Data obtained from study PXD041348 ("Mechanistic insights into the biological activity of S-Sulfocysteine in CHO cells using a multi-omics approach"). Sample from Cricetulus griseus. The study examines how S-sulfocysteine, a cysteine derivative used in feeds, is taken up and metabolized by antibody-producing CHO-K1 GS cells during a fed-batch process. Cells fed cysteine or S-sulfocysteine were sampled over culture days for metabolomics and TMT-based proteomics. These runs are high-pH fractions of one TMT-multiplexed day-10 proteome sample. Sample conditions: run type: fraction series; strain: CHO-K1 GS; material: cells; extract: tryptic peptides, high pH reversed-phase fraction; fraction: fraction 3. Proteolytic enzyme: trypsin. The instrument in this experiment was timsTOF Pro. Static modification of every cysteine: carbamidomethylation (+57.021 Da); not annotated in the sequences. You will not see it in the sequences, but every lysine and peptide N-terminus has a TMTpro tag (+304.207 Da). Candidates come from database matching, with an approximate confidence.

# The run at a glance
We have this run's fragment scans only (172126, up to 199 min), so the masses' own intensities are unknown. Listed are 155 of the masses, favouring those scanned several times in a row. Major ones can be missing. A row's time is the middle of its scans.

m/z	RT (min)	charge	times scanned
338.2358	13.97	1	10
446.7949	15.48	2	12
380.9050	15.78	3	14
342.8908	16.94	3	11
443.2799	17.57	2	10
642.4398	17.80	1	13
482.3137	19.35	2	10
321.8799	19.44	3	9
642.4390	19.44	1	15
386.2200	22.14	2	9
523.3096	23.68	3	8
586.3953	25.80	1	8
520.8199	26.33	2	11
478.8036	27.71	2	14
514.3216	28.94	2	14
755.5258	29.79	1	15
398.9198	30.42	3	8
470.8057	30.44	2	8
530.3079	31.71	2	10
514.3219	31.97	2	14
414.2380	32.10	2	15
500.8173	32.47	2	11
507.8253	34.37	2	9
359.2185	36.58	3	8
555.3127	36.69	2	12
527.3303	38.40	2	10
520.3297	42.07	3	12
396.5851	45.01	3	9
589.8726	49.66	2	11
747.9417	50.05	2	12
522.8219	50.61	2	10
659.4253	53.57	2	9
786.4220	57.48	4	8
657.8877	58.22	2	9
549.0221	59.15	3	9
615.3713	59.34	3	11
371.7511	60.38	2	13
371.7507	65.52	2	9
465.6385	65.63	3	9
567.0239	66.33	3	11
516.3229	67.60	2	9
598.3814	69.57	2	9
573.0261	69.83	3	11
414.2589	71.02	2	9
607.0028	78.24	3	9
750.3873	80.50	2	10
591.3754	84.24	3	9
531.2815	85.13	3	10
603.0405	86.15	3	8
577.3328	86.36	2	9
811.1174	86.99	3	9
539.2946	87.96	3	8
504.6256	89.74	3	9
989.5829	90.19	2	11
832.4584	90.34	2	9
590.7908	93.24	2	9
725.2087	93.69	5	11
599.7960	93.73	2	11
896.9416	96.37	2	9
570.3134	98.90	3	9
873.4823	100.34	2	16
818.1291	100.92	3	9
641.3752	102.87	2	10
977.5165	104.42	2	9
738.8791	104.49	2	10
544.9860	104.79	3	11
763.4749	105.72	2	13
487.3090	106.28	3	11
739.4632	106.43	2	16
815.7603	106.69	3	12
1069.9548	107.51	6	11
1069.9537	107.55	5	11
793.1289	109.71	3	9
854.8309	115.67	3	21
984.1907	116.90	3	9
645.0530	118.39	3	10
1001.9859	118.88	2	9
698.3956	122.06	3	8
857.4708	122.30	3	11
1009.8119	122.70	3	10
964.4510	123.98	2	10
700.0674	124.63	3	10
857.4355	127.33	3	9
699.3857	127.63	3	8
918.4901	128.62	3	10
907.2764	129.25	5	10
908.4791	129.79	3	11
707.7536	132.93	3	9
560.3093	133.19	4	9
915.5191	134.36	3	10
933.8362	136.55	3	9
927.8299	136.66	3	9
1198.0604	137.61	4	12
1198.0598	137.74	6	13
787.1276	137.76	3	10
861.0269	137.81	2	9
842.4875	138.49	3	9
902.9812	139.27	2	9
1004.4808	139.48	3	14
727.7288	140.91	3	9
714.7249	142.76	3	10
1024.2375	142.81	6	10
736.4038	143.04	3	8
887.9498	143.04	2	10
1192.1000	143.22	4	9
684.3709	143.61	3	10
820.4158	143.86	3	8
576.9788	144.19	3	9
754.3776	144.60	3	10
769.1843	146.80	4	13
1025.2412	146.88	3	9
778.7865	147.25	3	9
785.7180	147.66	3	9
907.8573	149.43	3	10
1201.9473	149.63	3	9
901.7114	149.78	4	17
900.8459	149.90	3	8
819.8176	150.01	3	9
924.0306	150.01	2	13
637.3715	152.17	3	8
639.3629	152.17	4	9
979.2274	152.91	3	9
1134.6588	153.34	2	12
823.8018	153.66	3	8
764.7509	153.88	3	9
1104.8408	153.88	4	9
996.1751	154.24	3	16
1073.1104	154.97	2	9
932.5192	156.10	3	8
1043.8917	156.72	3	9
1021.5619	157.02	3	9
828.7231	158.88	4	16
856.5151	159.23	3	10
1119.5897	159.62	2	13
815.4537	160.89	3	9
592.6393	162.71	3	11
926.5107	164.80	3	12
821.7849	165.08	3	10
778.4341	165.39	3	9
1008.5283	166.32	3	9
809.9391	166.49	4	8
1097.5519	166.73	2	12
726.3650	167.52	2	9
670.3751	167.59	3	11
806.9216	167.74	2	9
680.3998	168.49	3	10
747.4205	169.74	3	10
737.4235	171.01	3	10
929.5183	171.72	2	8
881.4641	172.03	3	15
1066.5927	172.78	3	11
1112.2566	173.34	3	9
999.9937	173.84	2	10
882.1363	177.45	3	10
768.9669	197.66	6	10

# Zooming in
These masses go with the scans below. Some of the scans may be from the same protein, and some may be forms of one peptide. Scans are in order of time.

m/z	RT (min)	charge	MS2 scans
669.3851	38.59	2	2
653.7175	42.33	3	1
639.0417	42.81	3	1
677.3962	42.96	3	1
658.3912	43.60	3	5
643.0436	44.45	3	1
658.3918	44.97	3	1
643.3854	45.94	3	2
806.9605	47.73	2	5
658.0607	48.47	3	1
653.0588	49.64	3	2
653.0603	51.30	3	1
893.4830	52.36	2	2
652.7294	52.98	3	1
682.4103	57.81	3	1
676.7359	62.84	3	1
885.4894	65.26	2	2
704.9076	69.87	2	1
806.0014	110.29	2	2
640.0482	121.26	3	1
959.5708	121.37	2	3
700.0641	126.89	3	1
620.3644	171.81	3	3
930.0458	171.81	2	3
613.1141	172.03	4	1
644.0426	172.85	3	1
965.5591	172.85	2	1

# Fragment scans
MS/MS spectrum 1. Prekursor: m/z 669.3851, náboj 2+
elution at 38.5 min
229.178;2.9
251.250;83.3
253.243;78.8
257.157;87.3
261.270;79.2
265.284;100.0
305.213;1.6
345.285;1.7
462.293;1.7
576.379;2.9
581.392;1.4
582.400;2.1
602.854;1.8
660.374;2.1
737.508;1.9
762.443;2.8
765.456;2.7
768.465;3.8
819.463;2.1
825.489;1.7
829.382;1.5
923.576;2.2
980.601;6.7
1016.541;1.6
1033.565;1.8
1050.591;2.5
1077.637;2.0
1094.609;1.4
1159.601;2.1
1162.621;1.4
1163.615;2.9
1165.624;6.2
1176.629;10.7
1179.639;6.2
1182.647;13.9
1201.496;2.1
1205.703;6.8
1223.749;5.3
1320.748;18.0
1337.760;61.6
Fragment annotation: [(305.21, "tag ion"), (660.37, "prec-18^2"), (737.51, "b1"), (923.58, "b3"), (980.60, "b4"), (1077.64, "b5"), (1205.70, "b6"), (1337.76, "prec")]
Proposed sequence: KGEGPQN
ID confidence: likely

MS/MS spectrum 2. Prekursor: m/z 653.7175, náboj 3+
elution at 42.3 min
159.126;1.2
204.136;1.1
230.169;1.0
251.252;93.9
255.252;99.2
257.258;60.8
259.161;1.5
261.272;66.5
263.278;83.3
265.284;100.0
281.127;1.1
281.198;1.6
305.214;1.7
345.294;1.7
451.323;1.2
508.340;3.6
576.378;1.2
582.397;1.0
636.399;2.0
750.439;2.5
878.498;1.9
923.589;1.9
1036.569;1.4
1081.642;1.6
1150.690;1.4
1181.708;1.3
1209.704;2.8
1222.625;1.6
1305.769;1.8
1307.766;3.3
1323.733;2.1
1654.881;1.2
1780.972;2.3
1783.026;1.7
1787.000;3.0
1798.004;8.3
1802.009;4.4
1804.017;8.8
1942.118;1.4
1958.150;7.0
Fragment annotation: [(305.21, "tag ion"), (451.32, "y1"), (508.34, "y2"), (636.40, "y3"), (750.44, "y4"), (878.50, "y5"), (923.59, "b3"), (1036.57, "y7"), (1081.64, "b5"), (1181.71, "a6"), (1209.70, "b6"), (1222.63, "y9"), (1323.73, "b7")]
Proposed sequence: KGEGTQNQGK
ID confidence: probable

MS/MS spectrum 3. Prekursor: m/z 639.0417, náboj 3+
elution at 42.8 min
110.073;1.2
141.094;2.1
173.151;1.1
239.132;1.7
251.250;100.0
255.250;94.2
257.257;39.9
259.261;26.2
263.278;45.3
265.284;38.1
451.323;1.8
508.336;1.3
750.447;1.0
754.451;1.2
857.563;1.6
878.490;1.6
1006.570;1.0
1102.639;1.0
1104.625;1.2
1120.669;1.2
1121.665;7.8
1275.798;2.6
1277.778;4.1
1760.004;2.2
Fragment annotation: [(451.32, "y1"), (508.34, "y2"), (750.45, "y4"), (878.49, "y5"), (1006.57, "y7")]
Proposed sequence: KGDGAQNQGK
ID confidence: probable

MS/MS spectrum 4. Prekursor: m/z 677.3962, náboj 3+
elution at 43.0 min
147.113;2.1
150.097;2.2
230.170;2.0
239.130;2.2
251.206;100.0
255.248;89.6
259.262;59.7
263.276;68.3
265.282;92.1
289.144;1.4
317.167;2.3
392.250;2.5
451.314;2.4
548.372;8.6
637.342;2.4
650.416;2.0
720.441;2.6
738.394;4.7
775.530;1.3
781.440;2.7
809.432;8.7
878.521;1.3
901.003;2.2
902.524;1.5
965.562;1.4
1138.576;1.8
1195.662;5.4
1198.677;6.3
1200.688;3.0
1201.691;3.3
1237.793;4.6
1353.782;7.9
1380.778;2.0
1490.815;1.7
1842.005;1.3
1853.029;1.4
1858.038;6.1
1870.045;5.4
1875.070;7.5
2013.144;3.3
Fragment annotation: [(451.31, "y1"), (650.42, "y3"), (781.44, "b9-18^2"), (1380.78, "b7"), (1490.82, "b8-18")]
Proposed sequence: KGETNQNQAK
ID confidence: possible

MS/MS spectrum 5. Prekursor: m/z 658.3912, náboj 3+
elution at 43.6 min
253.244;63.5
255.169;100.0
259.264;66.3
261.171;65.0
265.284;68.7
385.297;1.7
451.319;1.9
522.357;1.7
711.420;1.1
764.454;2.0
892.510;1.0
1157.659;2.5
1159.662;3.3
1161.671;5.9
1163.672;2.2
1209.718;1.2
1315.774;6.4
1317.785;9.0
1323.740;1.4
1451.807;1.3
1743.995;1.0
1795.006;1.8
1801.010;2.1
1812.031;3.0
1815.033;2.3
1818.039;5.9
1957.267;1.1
Fragment annotation: [(451.32, "y1"), (522.36, "y2"), (764.45, "y4"), (892.51, "y5"), (1209.72, "b6"), (1323.74, "b7"), (1451.81, "b8")]
Proposed sequence: KGEGTQNQAK
ID confidence: probable

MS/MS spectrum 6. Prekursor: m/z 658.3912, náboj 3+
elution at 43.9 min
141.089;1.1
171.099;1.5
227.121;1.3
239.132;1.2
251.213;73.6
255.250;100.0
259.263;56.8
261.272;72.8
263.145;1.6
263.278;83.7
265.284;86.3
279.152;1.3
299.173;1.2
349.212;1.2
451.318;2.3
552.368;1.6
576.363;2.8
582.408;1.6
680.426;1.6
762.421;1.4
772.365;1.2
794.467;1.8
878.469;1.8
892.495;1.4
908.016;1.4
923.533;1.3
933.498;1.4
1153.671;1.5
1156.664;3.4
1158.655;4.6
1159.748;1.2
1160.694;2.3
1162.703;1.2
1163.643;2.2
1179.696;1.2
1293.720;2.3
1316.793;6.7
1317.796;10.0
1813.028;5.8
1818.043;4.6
Fragment annotation: [(451.32, "y1"), (552.37, "y2"), (680.43, "y3"), (794.47, "y4"), (1179.70, "b6")]
Proposed sequence: KGEGAQNQTK
ID confidence: probable

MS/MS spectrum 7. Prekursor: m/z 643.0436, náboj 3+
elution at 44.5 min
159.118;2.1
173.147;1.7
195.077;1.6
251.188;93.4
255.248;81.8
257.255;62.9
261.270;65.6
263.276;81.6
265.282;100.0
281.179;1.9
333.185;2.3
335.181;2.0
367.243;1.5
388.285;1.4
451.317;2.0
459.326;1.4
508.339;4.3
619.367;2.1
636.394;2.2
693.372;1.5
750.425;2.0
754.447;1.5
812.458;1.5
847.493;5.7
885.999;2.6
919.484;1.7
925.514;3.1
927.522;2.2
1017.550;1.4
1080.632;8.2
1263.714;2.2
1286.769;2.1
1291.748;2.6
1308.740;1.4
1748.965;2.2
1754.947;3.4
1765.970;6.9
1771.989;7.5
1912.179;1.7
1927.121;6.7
Fragment annotation: [(451.32, "y1"), (508.34, "y2"), (619.37, "y3-17"), (636.39, "y3"), (847.49, "y5"), (1080.63, "b5"), (1291.75, "b7"), (1927.12, "prec")]
Proposed sequence: KGDGNPNQGK
ID confidence: probable

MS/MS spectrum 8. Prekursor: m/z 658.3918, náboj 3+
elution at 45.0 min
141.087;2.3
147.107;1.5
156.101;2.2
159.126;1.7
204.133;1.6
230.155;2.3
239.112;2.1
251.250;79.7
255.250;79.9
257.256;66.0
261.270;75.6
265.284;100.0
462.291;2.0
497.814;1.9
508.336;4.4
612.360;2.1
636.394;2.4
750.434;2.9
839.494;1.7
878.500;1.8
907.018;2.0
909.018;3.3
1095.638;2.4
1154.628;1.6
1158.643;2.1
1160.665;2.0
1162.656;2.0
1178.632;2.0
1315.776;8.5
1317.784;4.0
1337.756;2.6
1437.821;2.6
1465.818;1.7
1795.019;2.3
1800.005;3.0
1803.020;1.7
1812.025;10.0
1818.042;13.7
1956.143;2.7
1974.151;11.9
Fragment annotation: [(462.29, "b3^2"), (497.81, "b4^2"), (508.34, "y2"), (612.36, "b6^2"), (636.39, "y3"), (750.43, "y4"), (878.50, "y5"), (1337.76, "b7"), (1437.82, "a8"), (1465.82, "b8")]
Proposed sequence: KGEATQNQGK
ID confidence: probable
Also possible: KAEGTQNQGK (unlikely)
The fragments do not clearly separate these candidates.

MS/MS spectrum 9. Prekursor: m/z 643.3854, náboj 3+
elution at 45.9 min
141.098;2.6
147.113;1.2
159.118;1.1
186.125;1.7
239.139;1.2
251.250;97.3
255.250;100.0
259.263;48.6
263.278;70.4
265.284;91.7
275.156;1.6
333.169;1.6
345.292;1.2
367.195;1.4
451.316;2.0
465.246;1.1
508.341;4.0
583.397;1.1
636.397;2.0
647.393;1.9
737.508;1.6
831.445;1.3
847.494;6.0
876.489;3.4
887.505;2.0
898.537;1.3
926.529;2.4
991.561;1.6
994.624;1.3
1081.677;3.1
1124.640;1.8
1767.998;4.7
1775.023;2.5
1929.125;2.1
Fragment annotation: [(451.32, "y1"), (508.34, "y2"), (636.40, "y3"), (737.51, "b1"), (847.49, "y5"), (991.56, "y7"), (994.62, "b4")]
Proposed sequence: KAEGSPNQGK
ID confidence: probable

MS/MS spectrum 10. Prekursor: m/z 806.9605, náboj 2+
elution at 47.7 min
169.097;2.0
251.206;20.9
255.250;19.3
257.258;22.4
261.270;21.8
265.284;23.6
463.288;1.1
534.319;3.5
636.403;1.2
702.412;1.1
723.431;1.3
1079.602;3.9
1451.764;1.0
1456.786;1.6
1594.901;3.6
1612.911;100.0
Fragment annotation: [(463.29, "b2"), (534.32, "b3"), (636.40, "y3"), (702.41, "b5"), (723.43, "y4"), (1079.60, "y8"), (1612.91, "prec")]
Proposed sequence: ASAPATSSQGK
ID confidence: probable

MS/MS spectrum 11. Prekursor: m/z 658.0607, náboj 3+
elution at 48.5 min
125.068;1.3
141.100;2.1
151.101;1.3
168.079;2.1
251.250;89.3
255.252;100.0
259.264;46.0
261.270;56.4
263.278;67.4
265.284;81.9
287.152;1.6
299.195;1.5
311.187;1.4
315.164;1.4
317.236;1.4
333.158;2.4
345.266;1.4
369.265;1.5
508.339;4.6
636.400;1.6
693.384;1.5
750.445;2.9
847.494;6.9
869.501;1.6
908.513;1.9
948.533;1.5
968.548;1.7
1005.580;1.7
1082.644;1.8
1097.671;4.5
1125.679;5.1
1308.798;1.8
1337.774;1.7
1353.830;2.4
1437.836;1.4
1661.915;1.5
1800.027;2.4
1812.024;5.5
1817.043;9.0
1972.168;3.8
Fragment annotation: [(369.27, "b1^2"), (508.34, "y2"), (636.40, "y3"), (750.45, "y4"), (847.49, "y5"), (948.53, "y6"), (1005.58, "y7"), (1125.68, "b5"), (1972.17, "prec")]
Proposed sequence: KTEGTPNQGK
ID confidence: probable

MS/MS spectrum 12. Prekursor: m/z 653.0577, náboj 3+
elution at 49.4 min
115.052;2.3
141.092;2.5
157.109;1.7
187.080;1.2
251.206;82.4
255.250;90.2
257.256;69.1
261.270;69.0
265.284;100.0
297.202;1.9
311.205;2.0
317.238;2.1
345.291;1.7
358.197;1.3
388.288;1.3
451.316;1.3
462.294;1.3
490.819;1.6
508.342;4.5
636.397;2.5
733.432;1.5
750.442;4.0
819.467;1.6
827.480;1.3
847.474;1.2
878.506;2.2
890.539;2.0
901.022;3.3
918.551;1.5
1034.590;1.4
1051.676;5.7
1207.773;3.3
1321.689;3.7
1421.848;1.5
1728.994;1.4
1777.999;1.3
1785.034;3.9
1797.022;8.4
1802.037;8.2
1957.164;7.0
Fragment annotation: [(451.32, "y1"), (462.29, "b3^2"), (508.34, "y2"), (636.40, "y3"), (750.44, "y4"), (878.51, "y5"), (1034.59, "y7"), (1957.16, "prec")]
Proposed sequence: KGEGVQNQGK
ID confidence: probable

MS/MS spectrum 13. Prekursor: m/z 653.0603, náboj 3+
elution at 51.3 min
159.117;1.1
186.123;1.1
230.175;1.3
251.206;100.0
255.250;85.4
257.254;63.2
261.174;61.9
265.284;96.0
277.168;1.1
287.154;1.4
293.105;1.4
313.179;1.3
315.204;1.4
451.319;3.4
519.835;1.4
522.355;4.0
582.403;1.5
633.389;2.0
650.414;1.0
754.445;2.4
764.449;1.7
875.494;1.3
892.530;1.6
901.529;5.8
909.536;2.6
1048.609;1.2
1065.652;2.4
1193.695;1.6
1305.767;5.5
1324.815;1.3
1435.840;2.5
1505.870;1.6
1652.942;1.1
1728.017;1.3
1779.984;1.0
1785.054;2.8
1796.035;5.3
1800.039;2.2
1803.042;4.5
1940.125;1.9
Fragment annotation: [(451.32, "y1"), (522.36, "y2"), (633.39, "y3-17"), (650.41, "y3"), (764.45, "y4"), (875.49, "y5-17"), (892.53, "y5"), (1048.61, "y7"), (1065.65, "b5"), (1193.70, "b6"), (1435.84, "b8")]
Proposed sequence: KGDGVQNQAK
ID confidence: probable

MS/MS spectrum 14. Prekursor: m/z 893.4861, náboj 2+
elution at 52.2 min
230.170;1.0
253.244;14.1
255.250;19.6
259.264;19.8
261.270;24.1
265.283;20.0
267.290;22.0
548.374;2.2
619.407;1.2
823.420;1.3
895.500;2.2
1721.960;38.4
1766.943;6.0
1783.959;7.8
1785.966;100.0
Fragment annotation: [(548.37, "y2"), (619.41, "y3"), (823.42, "b5"), (1785.97, "prec")]
Proposed sequence: SGM(+15.99)VQSQEAPK
ID confidence: probable

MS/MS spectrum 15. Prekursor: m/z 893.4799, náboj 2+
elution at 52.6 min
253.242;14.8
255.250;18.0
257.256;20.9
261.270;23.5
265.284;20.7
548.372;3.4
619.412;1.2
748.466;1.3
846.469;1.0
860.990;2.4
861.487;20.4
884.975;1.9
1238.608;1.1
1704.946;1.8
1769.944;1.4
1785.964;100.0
Fragment annotation: [(548.37, "y2"), (619.41, "y3"), (748.47, "y4"), (846.47, "b6-64"), (861.49, "prec-64^2"), (884.98, "prec-17^2"), (1238.61, "b9"), (1785.96, "prec")]
Proposed sequence: SGM(+15.99)VQSQEAPK
ID confidence: likely

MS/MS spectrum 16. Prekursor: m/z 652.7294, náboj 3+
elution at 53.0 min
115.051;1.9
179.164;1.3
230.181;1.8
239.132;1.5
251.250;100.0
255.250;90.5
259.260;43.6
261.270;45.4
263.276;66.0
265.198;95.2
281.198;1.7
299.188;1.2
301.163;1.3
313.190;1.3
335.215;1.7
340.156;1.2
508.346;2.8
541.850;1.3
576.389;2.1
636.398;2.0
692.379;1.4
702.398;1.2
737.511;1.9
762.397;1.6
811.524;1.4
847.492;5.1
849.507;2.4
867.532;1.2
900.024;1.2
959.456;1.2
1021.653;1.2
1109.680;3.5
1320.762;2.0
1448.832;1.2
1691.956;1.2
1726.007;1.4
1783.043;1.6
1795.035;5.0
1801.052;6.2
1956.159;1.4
Fragment annotation: [(508.35, "y2"), (636.40, "y3"), (737.51, "b1"), (847.49, "y5"), (1109.68, "b5"), (1320.76, "b7"), (1448.83, "b8"), (1956.16, "prec")]
Proposed sequence: KVEGSPNQGK
ID confidence: probable

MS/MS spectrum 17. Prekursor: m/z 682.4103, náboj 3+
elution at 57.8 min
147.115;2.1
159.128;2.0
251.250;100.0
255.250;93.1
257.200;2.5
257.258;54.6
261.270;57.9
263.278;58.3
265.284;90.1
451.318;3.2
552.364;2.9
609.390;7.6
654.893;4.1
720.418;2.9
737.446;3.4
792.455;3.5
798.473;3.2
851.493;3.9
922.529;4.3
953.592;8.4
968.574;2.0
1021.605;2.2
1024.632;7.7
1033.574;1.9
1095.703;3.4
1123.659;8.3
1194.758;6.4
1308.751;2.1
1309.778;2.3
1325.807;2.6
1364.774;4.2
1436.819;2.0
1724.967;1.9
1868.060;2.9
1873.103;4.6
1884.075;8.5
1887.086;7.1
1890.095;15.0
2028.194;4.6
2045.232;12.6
Fragment annotation: [(451.32, "y1"), (552.36, "y2"), (609.39, "y3"), (654.89, "b7^2"), (720.42, "y4-17"), (737.45, "y4"), (851.49, "y5"), (922.53, "y6"), (953.59, "b3"), (1021.61, "y7"), (1024.63, "b4"), (1436.82, "b8"), (2045.23, "prec")]
Proposed sequence: KTDAVANQGTK
ID confidence: probable

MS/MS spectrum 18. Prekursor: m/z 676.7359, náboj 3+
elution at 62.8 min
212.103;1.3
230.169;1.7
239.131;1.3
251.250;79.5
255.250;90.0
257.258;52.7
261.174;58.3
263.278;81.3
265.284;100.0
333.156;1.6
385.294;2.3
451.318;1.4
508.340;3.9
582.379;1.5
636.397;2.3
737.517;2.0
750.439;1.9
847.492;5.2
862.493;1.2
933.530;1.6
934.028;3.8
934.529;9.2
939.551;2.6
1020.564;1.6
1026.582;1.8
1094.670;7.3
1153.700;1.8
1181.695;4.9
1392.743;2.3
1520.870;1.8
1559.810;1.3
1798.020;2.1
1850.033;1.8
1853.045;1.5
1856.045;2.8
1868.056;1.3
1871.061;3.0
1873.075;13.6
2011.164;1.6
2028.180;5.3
Fragment annotation: [(451.32, "y1"), (508.34, "y2"), (636.40, "y3"), (737.52, "b1"), (750.44, "y4"), (847.49, "y5"), (934.53, "y6"), (1094.67, "b4"), (1153.70, "a5"), (1181.70, "b5"), (1520.87, "b8"), (2028.18, "prec")]
Proposed sequence: KLEDSPNQGK
ID confidence: probable

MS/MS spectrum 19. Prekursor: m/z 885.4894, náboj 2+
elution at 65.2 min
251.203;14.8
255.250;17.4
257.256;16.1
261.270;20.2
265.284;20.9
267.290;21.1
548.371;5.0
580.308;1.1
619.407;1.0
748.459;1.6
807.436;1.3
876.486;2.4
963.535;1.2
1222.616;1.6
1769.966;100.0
Compared with scan 14, the neutral mass is about 15.99 Da lighter. Shared peaks include scan 14's y2 and y3. Shifted by that mass: scan 14's b5 to 807.44.
Fragment annotation: [(548.37, "y2"), (580.31, "b3"), (619.41, "y3"), (748.46, "y4"), (807.44, "b5"), (876.49, "prec-18^2"), (963.54, "y6"), (1222.62, "b9"), (1769.97, "prec")]
Proposed sequence: SGMVQSQEAPK
ID confidence: probable

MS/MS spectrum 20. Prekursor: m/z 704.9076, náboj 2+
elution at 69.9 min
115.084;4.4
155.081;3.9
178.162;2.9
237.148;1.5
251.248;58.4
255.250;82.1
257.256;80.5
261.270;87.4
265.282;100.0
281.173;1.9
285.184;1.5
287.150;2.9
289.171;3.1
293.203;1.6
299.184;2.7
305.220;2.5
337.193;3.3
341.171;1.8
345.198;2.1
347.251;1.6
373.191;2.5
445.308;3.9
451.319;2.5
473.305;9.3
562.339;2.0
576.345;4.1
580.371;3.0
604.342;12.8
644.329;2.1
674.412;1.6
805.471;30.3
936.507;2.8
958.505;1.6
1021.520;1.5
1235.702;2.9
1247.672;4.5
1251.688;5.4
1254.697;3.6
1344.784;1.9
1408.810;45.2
Fragment annotation: [(445.31, "a2"), (451.32, "y1"), (473.31, "b2"), (576.35, "a3"), (580.37, "y2"), (604.34, "b3"), (805.47, "y4"), (936.51, "y5"), (958.51, "b6"), (1408.81, "prec")]
Proposed sequence: PAMPQEK
ID confidence: unlikely

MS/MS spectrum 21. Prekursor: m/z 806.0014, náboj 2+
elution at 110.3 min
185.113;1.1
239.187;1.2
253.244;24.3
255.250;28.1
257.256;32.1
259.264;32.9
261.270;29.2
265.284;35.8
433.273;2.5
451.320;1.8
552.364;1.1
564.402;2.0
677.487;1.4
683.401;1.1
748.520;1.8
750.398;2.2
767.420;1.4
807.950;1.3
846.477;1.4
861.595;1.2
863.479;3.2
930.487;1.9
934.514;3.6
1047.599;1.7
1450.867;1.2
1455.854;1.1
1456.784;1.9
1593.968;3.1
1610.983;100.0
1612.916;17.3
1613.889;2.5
Fragment annotation: [(433.27, "b1"), (451.32, "y1"), (564.40, "y2"), (677.49, "y3"), (748.52, "y4"), (750.40, "b4"), (863.48, "b5"), (934.51, "b6"), (1047.60, "b7")]
Proposed sequence: QSTELALLK
ID confidence: probable

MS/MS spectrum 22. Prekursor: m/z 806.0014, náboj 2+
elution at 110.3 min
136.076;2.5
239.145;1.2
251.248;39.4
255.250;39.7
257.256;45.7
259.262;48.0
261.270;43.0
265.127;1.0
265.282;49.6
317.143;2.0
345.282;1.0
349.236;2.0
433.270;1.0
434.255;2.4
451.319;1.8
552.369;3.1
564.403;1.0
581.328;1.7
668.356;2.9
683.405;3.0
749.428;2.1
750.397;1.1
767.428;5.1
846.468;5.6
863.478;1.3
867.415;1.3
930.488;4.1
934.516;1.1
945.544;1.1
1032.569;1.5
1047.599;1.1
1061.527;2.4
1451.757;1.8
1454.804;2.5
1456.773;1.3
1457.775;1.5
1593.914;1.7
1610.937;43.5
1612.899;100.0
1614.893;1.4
Same precursor as scan 21 and at about the same time. The peaks in common include scan 21's b1, b4, b5, b6, b7, y1 and y2.
Fragment annotation: [(433.27, "b1"), (451.32, "y1"), (564.40, "y2"), (750.40, "b4"), (863.48, "b5"), (934.52, "b6"), (1047.60, "b7")]
Proposed sequence: QSTELALLK
ID confidence: probable
Another precursor seems to contribute: EFSVYMTK, 2+, precursor 806.95. Ions: y2 552.37, b2 581.33, b3 668.36, y3 683.41, b4 767.43, y4 846.47, b5 930.49, y5 945.54, y6 1032.57, b6 1061.53

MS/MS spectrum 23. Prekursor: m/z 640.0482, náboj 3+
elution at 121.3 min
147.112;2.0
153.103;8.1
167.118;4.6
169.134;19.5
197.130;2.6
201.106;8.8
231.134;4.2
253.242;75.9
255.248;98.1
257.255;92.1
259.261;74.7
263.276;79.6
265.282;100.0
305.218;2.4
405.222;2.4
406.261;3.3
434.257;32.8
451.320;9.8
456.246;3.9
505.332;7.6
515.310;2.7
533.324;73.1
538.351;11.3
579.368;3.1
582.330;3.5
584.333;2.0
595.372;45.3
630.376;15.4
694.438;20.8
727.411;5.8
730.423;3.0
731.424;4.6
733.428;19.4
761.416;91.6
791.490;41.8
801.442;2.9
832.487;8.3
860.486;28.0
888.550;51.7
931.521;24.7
Fragment annotation: [(169.13, "internal-VP-28"), (197.13, "internal-VP"), (406.26, "a1"), (434.26, "b1"), (451.32, "y1"), (505.33, "a2"), (515.31, "b2-18"), (533.32, "b2"), (538.35, "y2"), (579.37, "y9^2"), (595.37, "y3"), (630.38, "b3"), (694.44, "y4"), (761.42, "b4"), (791.49, "y5"), (832.49, "a5"), (860.49, "b5"), (888.55, "y6"), (931.52, "b6")]
Proposed sequence: EVPMVAVPPVGSK
ID confidence: confident

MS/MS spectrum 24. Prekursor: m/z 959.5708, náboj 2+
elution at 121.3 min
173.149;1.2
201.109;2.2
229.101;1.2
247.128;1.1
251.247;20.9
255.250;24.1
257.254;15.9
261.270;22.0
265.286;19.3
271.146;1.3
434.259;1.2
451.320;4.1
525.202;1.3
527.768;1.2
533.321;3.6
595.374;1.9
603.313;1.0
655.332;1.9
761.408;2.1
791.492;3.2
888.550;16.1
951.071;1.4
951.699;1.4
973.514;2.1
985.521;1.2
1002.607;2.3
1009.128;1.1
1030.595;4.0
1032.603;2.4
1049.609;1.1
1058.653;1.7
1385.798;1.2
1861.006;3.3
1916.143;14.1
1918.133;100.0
The same neutral mass as scan 23, in a different charge state and at about the same time. Shared peaks include that scan's b1, b2, b4, y1, y3, y5 and y6.
Fragment annotation: [(434.26, "b1"), (451.32, "y1"), (533.32, "b2"), (595.37, "y3"), (761.41, "b4"), (791.49, "y5"), (888.55, "y6"), (951.07, "prec-17^2"), (1030.60, "b7"), (1058.65, "y8"), (1385.80, "y11"), (1918.13, "prec")]
Proposed sequence: EVPMVAVPPVGSK
ID confidence: probable

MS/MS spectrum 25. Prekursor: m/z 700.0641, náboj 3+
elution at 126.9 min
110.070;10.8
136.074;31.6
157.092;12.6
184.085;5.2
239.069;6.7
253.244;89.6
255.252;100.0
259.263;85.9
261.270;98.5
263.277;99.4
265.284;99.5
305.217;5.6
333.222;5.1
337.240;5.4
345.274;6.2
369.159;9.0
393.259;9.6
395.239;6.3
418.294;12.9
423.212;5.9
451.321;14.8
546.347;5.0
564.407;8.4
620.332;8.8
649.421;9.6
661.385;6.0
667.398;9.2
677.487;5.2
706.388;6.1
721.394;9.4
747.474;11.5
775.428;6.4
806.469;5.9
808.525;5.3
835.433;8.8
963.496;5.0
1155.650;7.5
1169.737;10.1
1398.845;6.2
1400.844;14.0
Fragment annotation: [(305.22, "tag ion"), (418.29, "b1"), (451.32, "y1"), (667.40, "y3"), (706.39, "b3"), (835.43, "b4"), (963.50, "b5")]
Proposed sequence: LCQEQLELLSEK
ID confidence: likely

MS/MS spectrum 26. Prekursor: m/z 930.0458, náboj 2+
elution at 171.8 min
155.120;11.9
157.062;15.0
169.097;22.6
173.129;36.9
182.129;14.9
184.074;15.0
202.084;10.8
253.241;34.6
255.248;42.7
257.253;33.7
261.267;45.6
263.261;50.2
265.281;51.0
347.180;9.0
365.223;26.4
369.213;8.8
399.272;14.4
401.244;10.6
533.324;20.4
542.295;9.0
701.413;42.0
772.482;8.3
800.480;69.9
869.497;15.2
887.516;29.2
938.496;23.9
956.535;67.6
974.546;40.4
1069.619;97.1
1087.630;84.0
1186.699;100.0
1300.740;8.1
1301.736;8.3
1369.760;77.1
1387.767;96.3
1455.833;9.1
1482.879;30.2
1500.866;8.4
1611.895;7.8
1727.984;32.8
Fragment annotation: [(169.10, "internal-PA"), (202.08, "internal-NS"), (533.32, "b2"), (701.41, "b4"), (772.48, "a5"), (800.48, "b5"), (869.50, "b6-18"), (887.52, "b6"), (956.54, "b7-18"), (974.55, "b7"), (1069.62, "b8-18"), (1087.63, "b8"), (1186.70, "b9"), (1300.74, "b10"), (1301.74, "b10 isotope"), (1369.76, "b11-18"), (1387.77, "b11"), (1500.87, "b12"), (1611.90, "b13-17"), (1727.98, "b14")]
Proposed sequence: VEPAVSSIVNSIQVL
ID confidence: confident

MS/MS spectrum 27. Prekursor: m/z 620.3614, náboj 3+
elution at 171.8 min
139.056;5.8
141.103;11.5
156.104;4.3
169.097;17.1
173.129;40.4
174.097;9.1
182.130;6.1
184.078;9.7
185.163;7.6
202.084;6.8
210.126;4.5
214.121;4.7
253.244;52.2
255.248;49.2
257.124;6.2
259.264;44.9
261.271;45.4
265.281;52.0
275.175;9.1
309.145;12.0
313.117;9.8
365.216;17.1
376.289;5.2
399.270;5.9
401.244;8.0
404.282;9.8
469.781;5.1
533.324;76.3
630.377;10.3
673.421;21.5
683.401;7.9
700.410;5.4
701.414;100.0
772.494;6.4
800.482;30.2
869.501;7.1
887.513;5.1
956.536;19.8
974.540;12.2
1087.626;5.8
Same neutral mass as scan 26, in a different charge state and at about the same time. Recurring here: scan 26's b2, b4, b5, b6, b7 and b8.
Fragment annotation: [(376.29, "a1"), (404.28, "b1"), (533.32, "b2"), (630.38, "b3"), (673.42, "a4"), (683.40, "b4-18"), (701.41, "b4"), (800.48, "b5"), (869.50, "b6-18"), (887.51, "b6"), (956.54, "b7-18"), (974.54, "b7"), (1087.63, "b8")]
Proposed sequence: VEPAVSSIVNSIQVL
ID confidence: confident

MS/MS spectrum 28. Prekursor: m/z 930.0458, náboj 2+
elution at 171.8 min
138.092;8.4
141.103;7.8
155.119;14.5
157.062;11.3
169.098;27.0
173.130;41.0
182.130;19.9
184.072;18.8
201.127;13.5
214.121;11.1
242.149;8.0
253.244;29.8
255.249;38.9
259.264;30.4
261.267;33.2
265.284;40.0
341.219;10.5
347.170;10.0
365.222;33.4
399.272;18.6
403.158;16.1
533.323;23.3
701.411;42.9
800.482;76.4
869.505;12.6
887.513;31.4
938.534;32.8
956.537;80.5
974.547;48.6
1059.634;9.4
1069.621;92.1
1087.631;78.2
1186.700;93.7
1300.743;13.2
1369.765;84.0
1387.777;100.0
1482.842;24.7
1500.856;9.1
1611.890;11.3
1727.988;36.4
The same precursor as scan 26 and at about the same time. The peaks in common include that scan's b6, b7, b8, b9, b10, b11, b12 and b14.
Fragment annotation: [(141.10, "internal-PA-28"), (169.10, "internal-PA"), (242.15, "internal-IQ"), (341.22, "y3-18"), (533.32, "b2"), (701.41, "b4"), (800.48, "b5"), (869.51, "b6-18"), (887.51, "b6"), (956.54, "b7-18"), (974.55, "b7"), (1059.63, "a8"), (1069.62, "b8-18"), (1087.63, "b8"), (1186.70, "b9"), (1300.74, "b10"), (1369.77, "b11-18"), (1387.78, "b11"), (1482.84, "b12-18"), (1500.86, "b12"), (1611.89, "b13-17"), (1727.99, "b14")]
Proposed sequence: VEPAVSSIVNSIQVL
ID confidence: confident

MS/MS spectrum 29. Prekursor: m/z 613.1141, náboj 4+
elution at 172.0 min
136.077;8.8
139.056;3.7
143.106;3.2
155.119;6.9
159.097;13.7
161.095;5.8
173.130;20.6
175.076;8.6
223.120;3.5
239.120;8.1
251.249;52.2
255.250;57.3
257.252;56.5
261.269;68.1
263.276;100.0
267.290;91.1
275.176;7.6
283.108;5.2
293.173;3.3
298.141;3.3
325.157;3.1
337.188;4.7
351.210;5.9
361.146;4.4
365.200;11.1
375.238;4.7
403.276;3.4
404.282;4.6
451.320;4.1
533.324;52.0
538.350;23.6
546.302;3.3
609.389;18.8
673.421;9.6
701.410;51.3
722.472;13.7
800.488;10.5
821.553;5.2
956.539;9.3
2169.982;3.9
Compared with scan 26, the neutral mass is about 590.35 Da heavier. The peaks in common include scan 26's b2, b4 and b5.
Fragment annotation: [(298.14, "internal-EPA"), (404.28, "b1"), (451.32, "y1"), (533.32, "b2"), (538.35, "y2"), (609.39, "y3"), (673.42, "a4"), (701.41, "b4"), (722.47, "y4"), (800.49, "b5"), (956.54, "b7-18")]
Proposed sequence: VEPAVSSIVNSIQVLASK
ID confidence: confident

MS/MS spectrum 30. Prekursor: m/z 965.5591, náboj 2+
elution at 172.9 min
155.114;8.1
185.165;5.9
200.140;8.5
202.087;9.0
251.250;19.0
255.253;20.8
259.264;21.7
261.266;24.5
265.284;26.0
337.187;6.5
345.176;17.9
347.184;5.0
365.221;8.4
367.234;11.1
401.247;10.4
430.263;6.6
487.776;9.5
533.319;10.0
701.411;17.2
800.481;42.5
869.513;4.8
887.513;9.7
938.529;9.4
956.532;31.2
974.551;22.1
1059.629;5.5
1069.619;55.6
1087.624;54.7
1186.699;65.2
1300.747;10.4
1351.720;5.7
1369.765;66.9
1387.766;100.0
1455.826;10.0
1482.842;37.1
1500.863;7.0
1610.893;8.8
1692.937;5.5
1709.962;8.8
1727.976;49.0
Relative to scan 26, the neutral mass is about 71.03 Da heavier. Shared peaks include that scan's b6, b7, b8, b9, b10, b11, b12 and b14.
Fragment annotation: [(345.18, "internal-AVSS"), (430.26, "y4"), (533.32, "b2"), (701.41, "b4"), (800.48, "b5"), (869.51, "b6-18"), (887.51, "b6"), (956.53, "b7-18"), (974.55, "b7"), (1059.63, "a8"), (1069.62, "b8-18"), (1087.62, "b8"), (1186.70, "b9"), (1300.75, "b10"), (1369.77, "b11-18"), (1387.77, "b11"), (1482.84, "b12-18"), (1500.86, "b12"), (1610.89, "b13-18"), (1709.96, "b14-18"), (1727.98, "b14")]
Proposed sequence: VEPAVSSIVNSIQVLA
ID confidence: confident

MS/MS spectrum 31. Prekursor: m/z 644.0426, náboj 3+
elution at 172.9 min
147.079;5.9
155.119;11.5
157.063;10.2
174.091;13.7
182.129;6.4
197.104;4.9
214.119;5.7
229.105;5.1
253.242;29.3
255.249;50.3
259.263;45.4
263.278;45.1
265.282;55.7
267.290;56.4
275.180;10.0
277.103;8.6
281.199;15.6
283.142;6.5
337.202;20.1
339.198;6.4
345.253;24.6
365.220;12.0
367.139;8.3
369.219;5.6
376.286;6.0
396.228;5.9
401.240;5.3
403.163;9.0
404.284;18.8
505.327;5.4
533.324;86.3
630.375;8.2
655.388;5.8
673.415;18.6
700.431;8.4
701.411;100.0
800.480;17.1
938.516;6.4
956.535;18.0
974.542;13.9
Same neutral mass as scan 30, in a different charge state and at about the same time. The peaks in common include that scan's b2, b4, b5 and b7.
Fragment annotation: [(376.29, "a1"), (404.28, "b1"), (505.33, "a2"), (533.32, "b2"), (630.38, "b3"), (673.42, "a4"), (701.41, "b4"), (800.48, "b5"), (956.54, "b7-18"), (974.54, "b7")]
Proposed sequence: VEPAVSSIVNSIQVLA
ID confidence: likely

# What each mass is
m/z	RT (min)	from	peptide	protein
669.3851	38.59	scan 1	KGEGPQN (uncertain)	Rrbp1, if the peptide is right
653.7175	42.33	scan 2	KGEGTQNQGK	Rrbp1
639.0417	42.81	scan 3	KGDGAQNQGK	Rrbp1
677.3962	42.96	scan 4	KGETNQNQAK (uncertain)	Rrbp1, if the peptide is right
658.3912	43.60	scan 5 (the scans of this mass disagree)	KGEGTQNQAK	Rrbp1
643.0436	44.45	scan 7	KGDGNPNQGK	Rrbp1
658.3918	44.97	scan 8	KGEATQNQGK	Rrbp1
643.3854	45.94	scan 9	KAEGSPNQGK	Rrbp1
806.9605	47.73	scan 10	ASAPATSSQGK	Rrbp1
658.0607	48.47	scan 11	KTEGTPNQGK	Rrbp1
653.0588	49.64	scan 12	KGEGVQNQGK	Rrbp1
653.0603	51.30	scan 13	KGDGVQNQAK	Rrbp1
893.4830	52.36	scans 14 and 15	SGM(+15.99)VQSQEAPK	Rrbp1
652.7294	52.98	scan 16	KVEGSPNQGK	Rrbp1
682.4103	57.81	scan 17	KTDAVANQGTK	Rrbp1
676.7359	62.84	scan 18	KLEDSPNQGK	Rrbp1
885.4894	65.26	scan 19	SGMVQSQEAPK	Rrbp1
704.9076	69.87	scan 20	PAMPQEK (only a guess)	Rrbp1, if the peptide is right
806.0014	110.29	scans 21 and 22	QSTELALLK	a variant or close relative of Rrbp1
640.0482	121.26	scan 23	EVPMVAVPPVGSK	Rrbp1
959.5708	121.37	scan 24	EVPMVAVPPVGSK	Rrbp1
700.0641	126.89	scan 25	LCQEQLELLSEK (uncertain)	a variant or close relative of Rrbp1, if the peptide is right
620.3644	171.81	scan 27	VEPAVSSIVNSIQVL	Rrbp1
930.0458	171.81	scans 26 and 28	VEPAVSSIVNSIQVL	Rrbp1
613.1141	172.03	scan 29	VEPAVSSIVNSIQVLASK	Rrbp1
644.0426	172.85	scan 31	VEPAVSSIVNSIQVLA (uncertain)	Rrbp1, if the peptide is right
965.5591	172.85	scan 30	VEPAVSSIVNSIQVLA	Rrbp1

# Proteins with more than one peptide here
- Scans 2, 3, 5, 6, 7, 8, 9, 10, 11, 12, 13, 14, 16, 17, 18, 19, 21, 22, 23, 24, 26, 27, 28, 29 and 30: 20 peptides of Ribosome-binding protein 1 (Rrbp1, A0A9J7G634) or of its close relatives. Scans 1, 4, 15, 20, 25 and 31 may belong here too.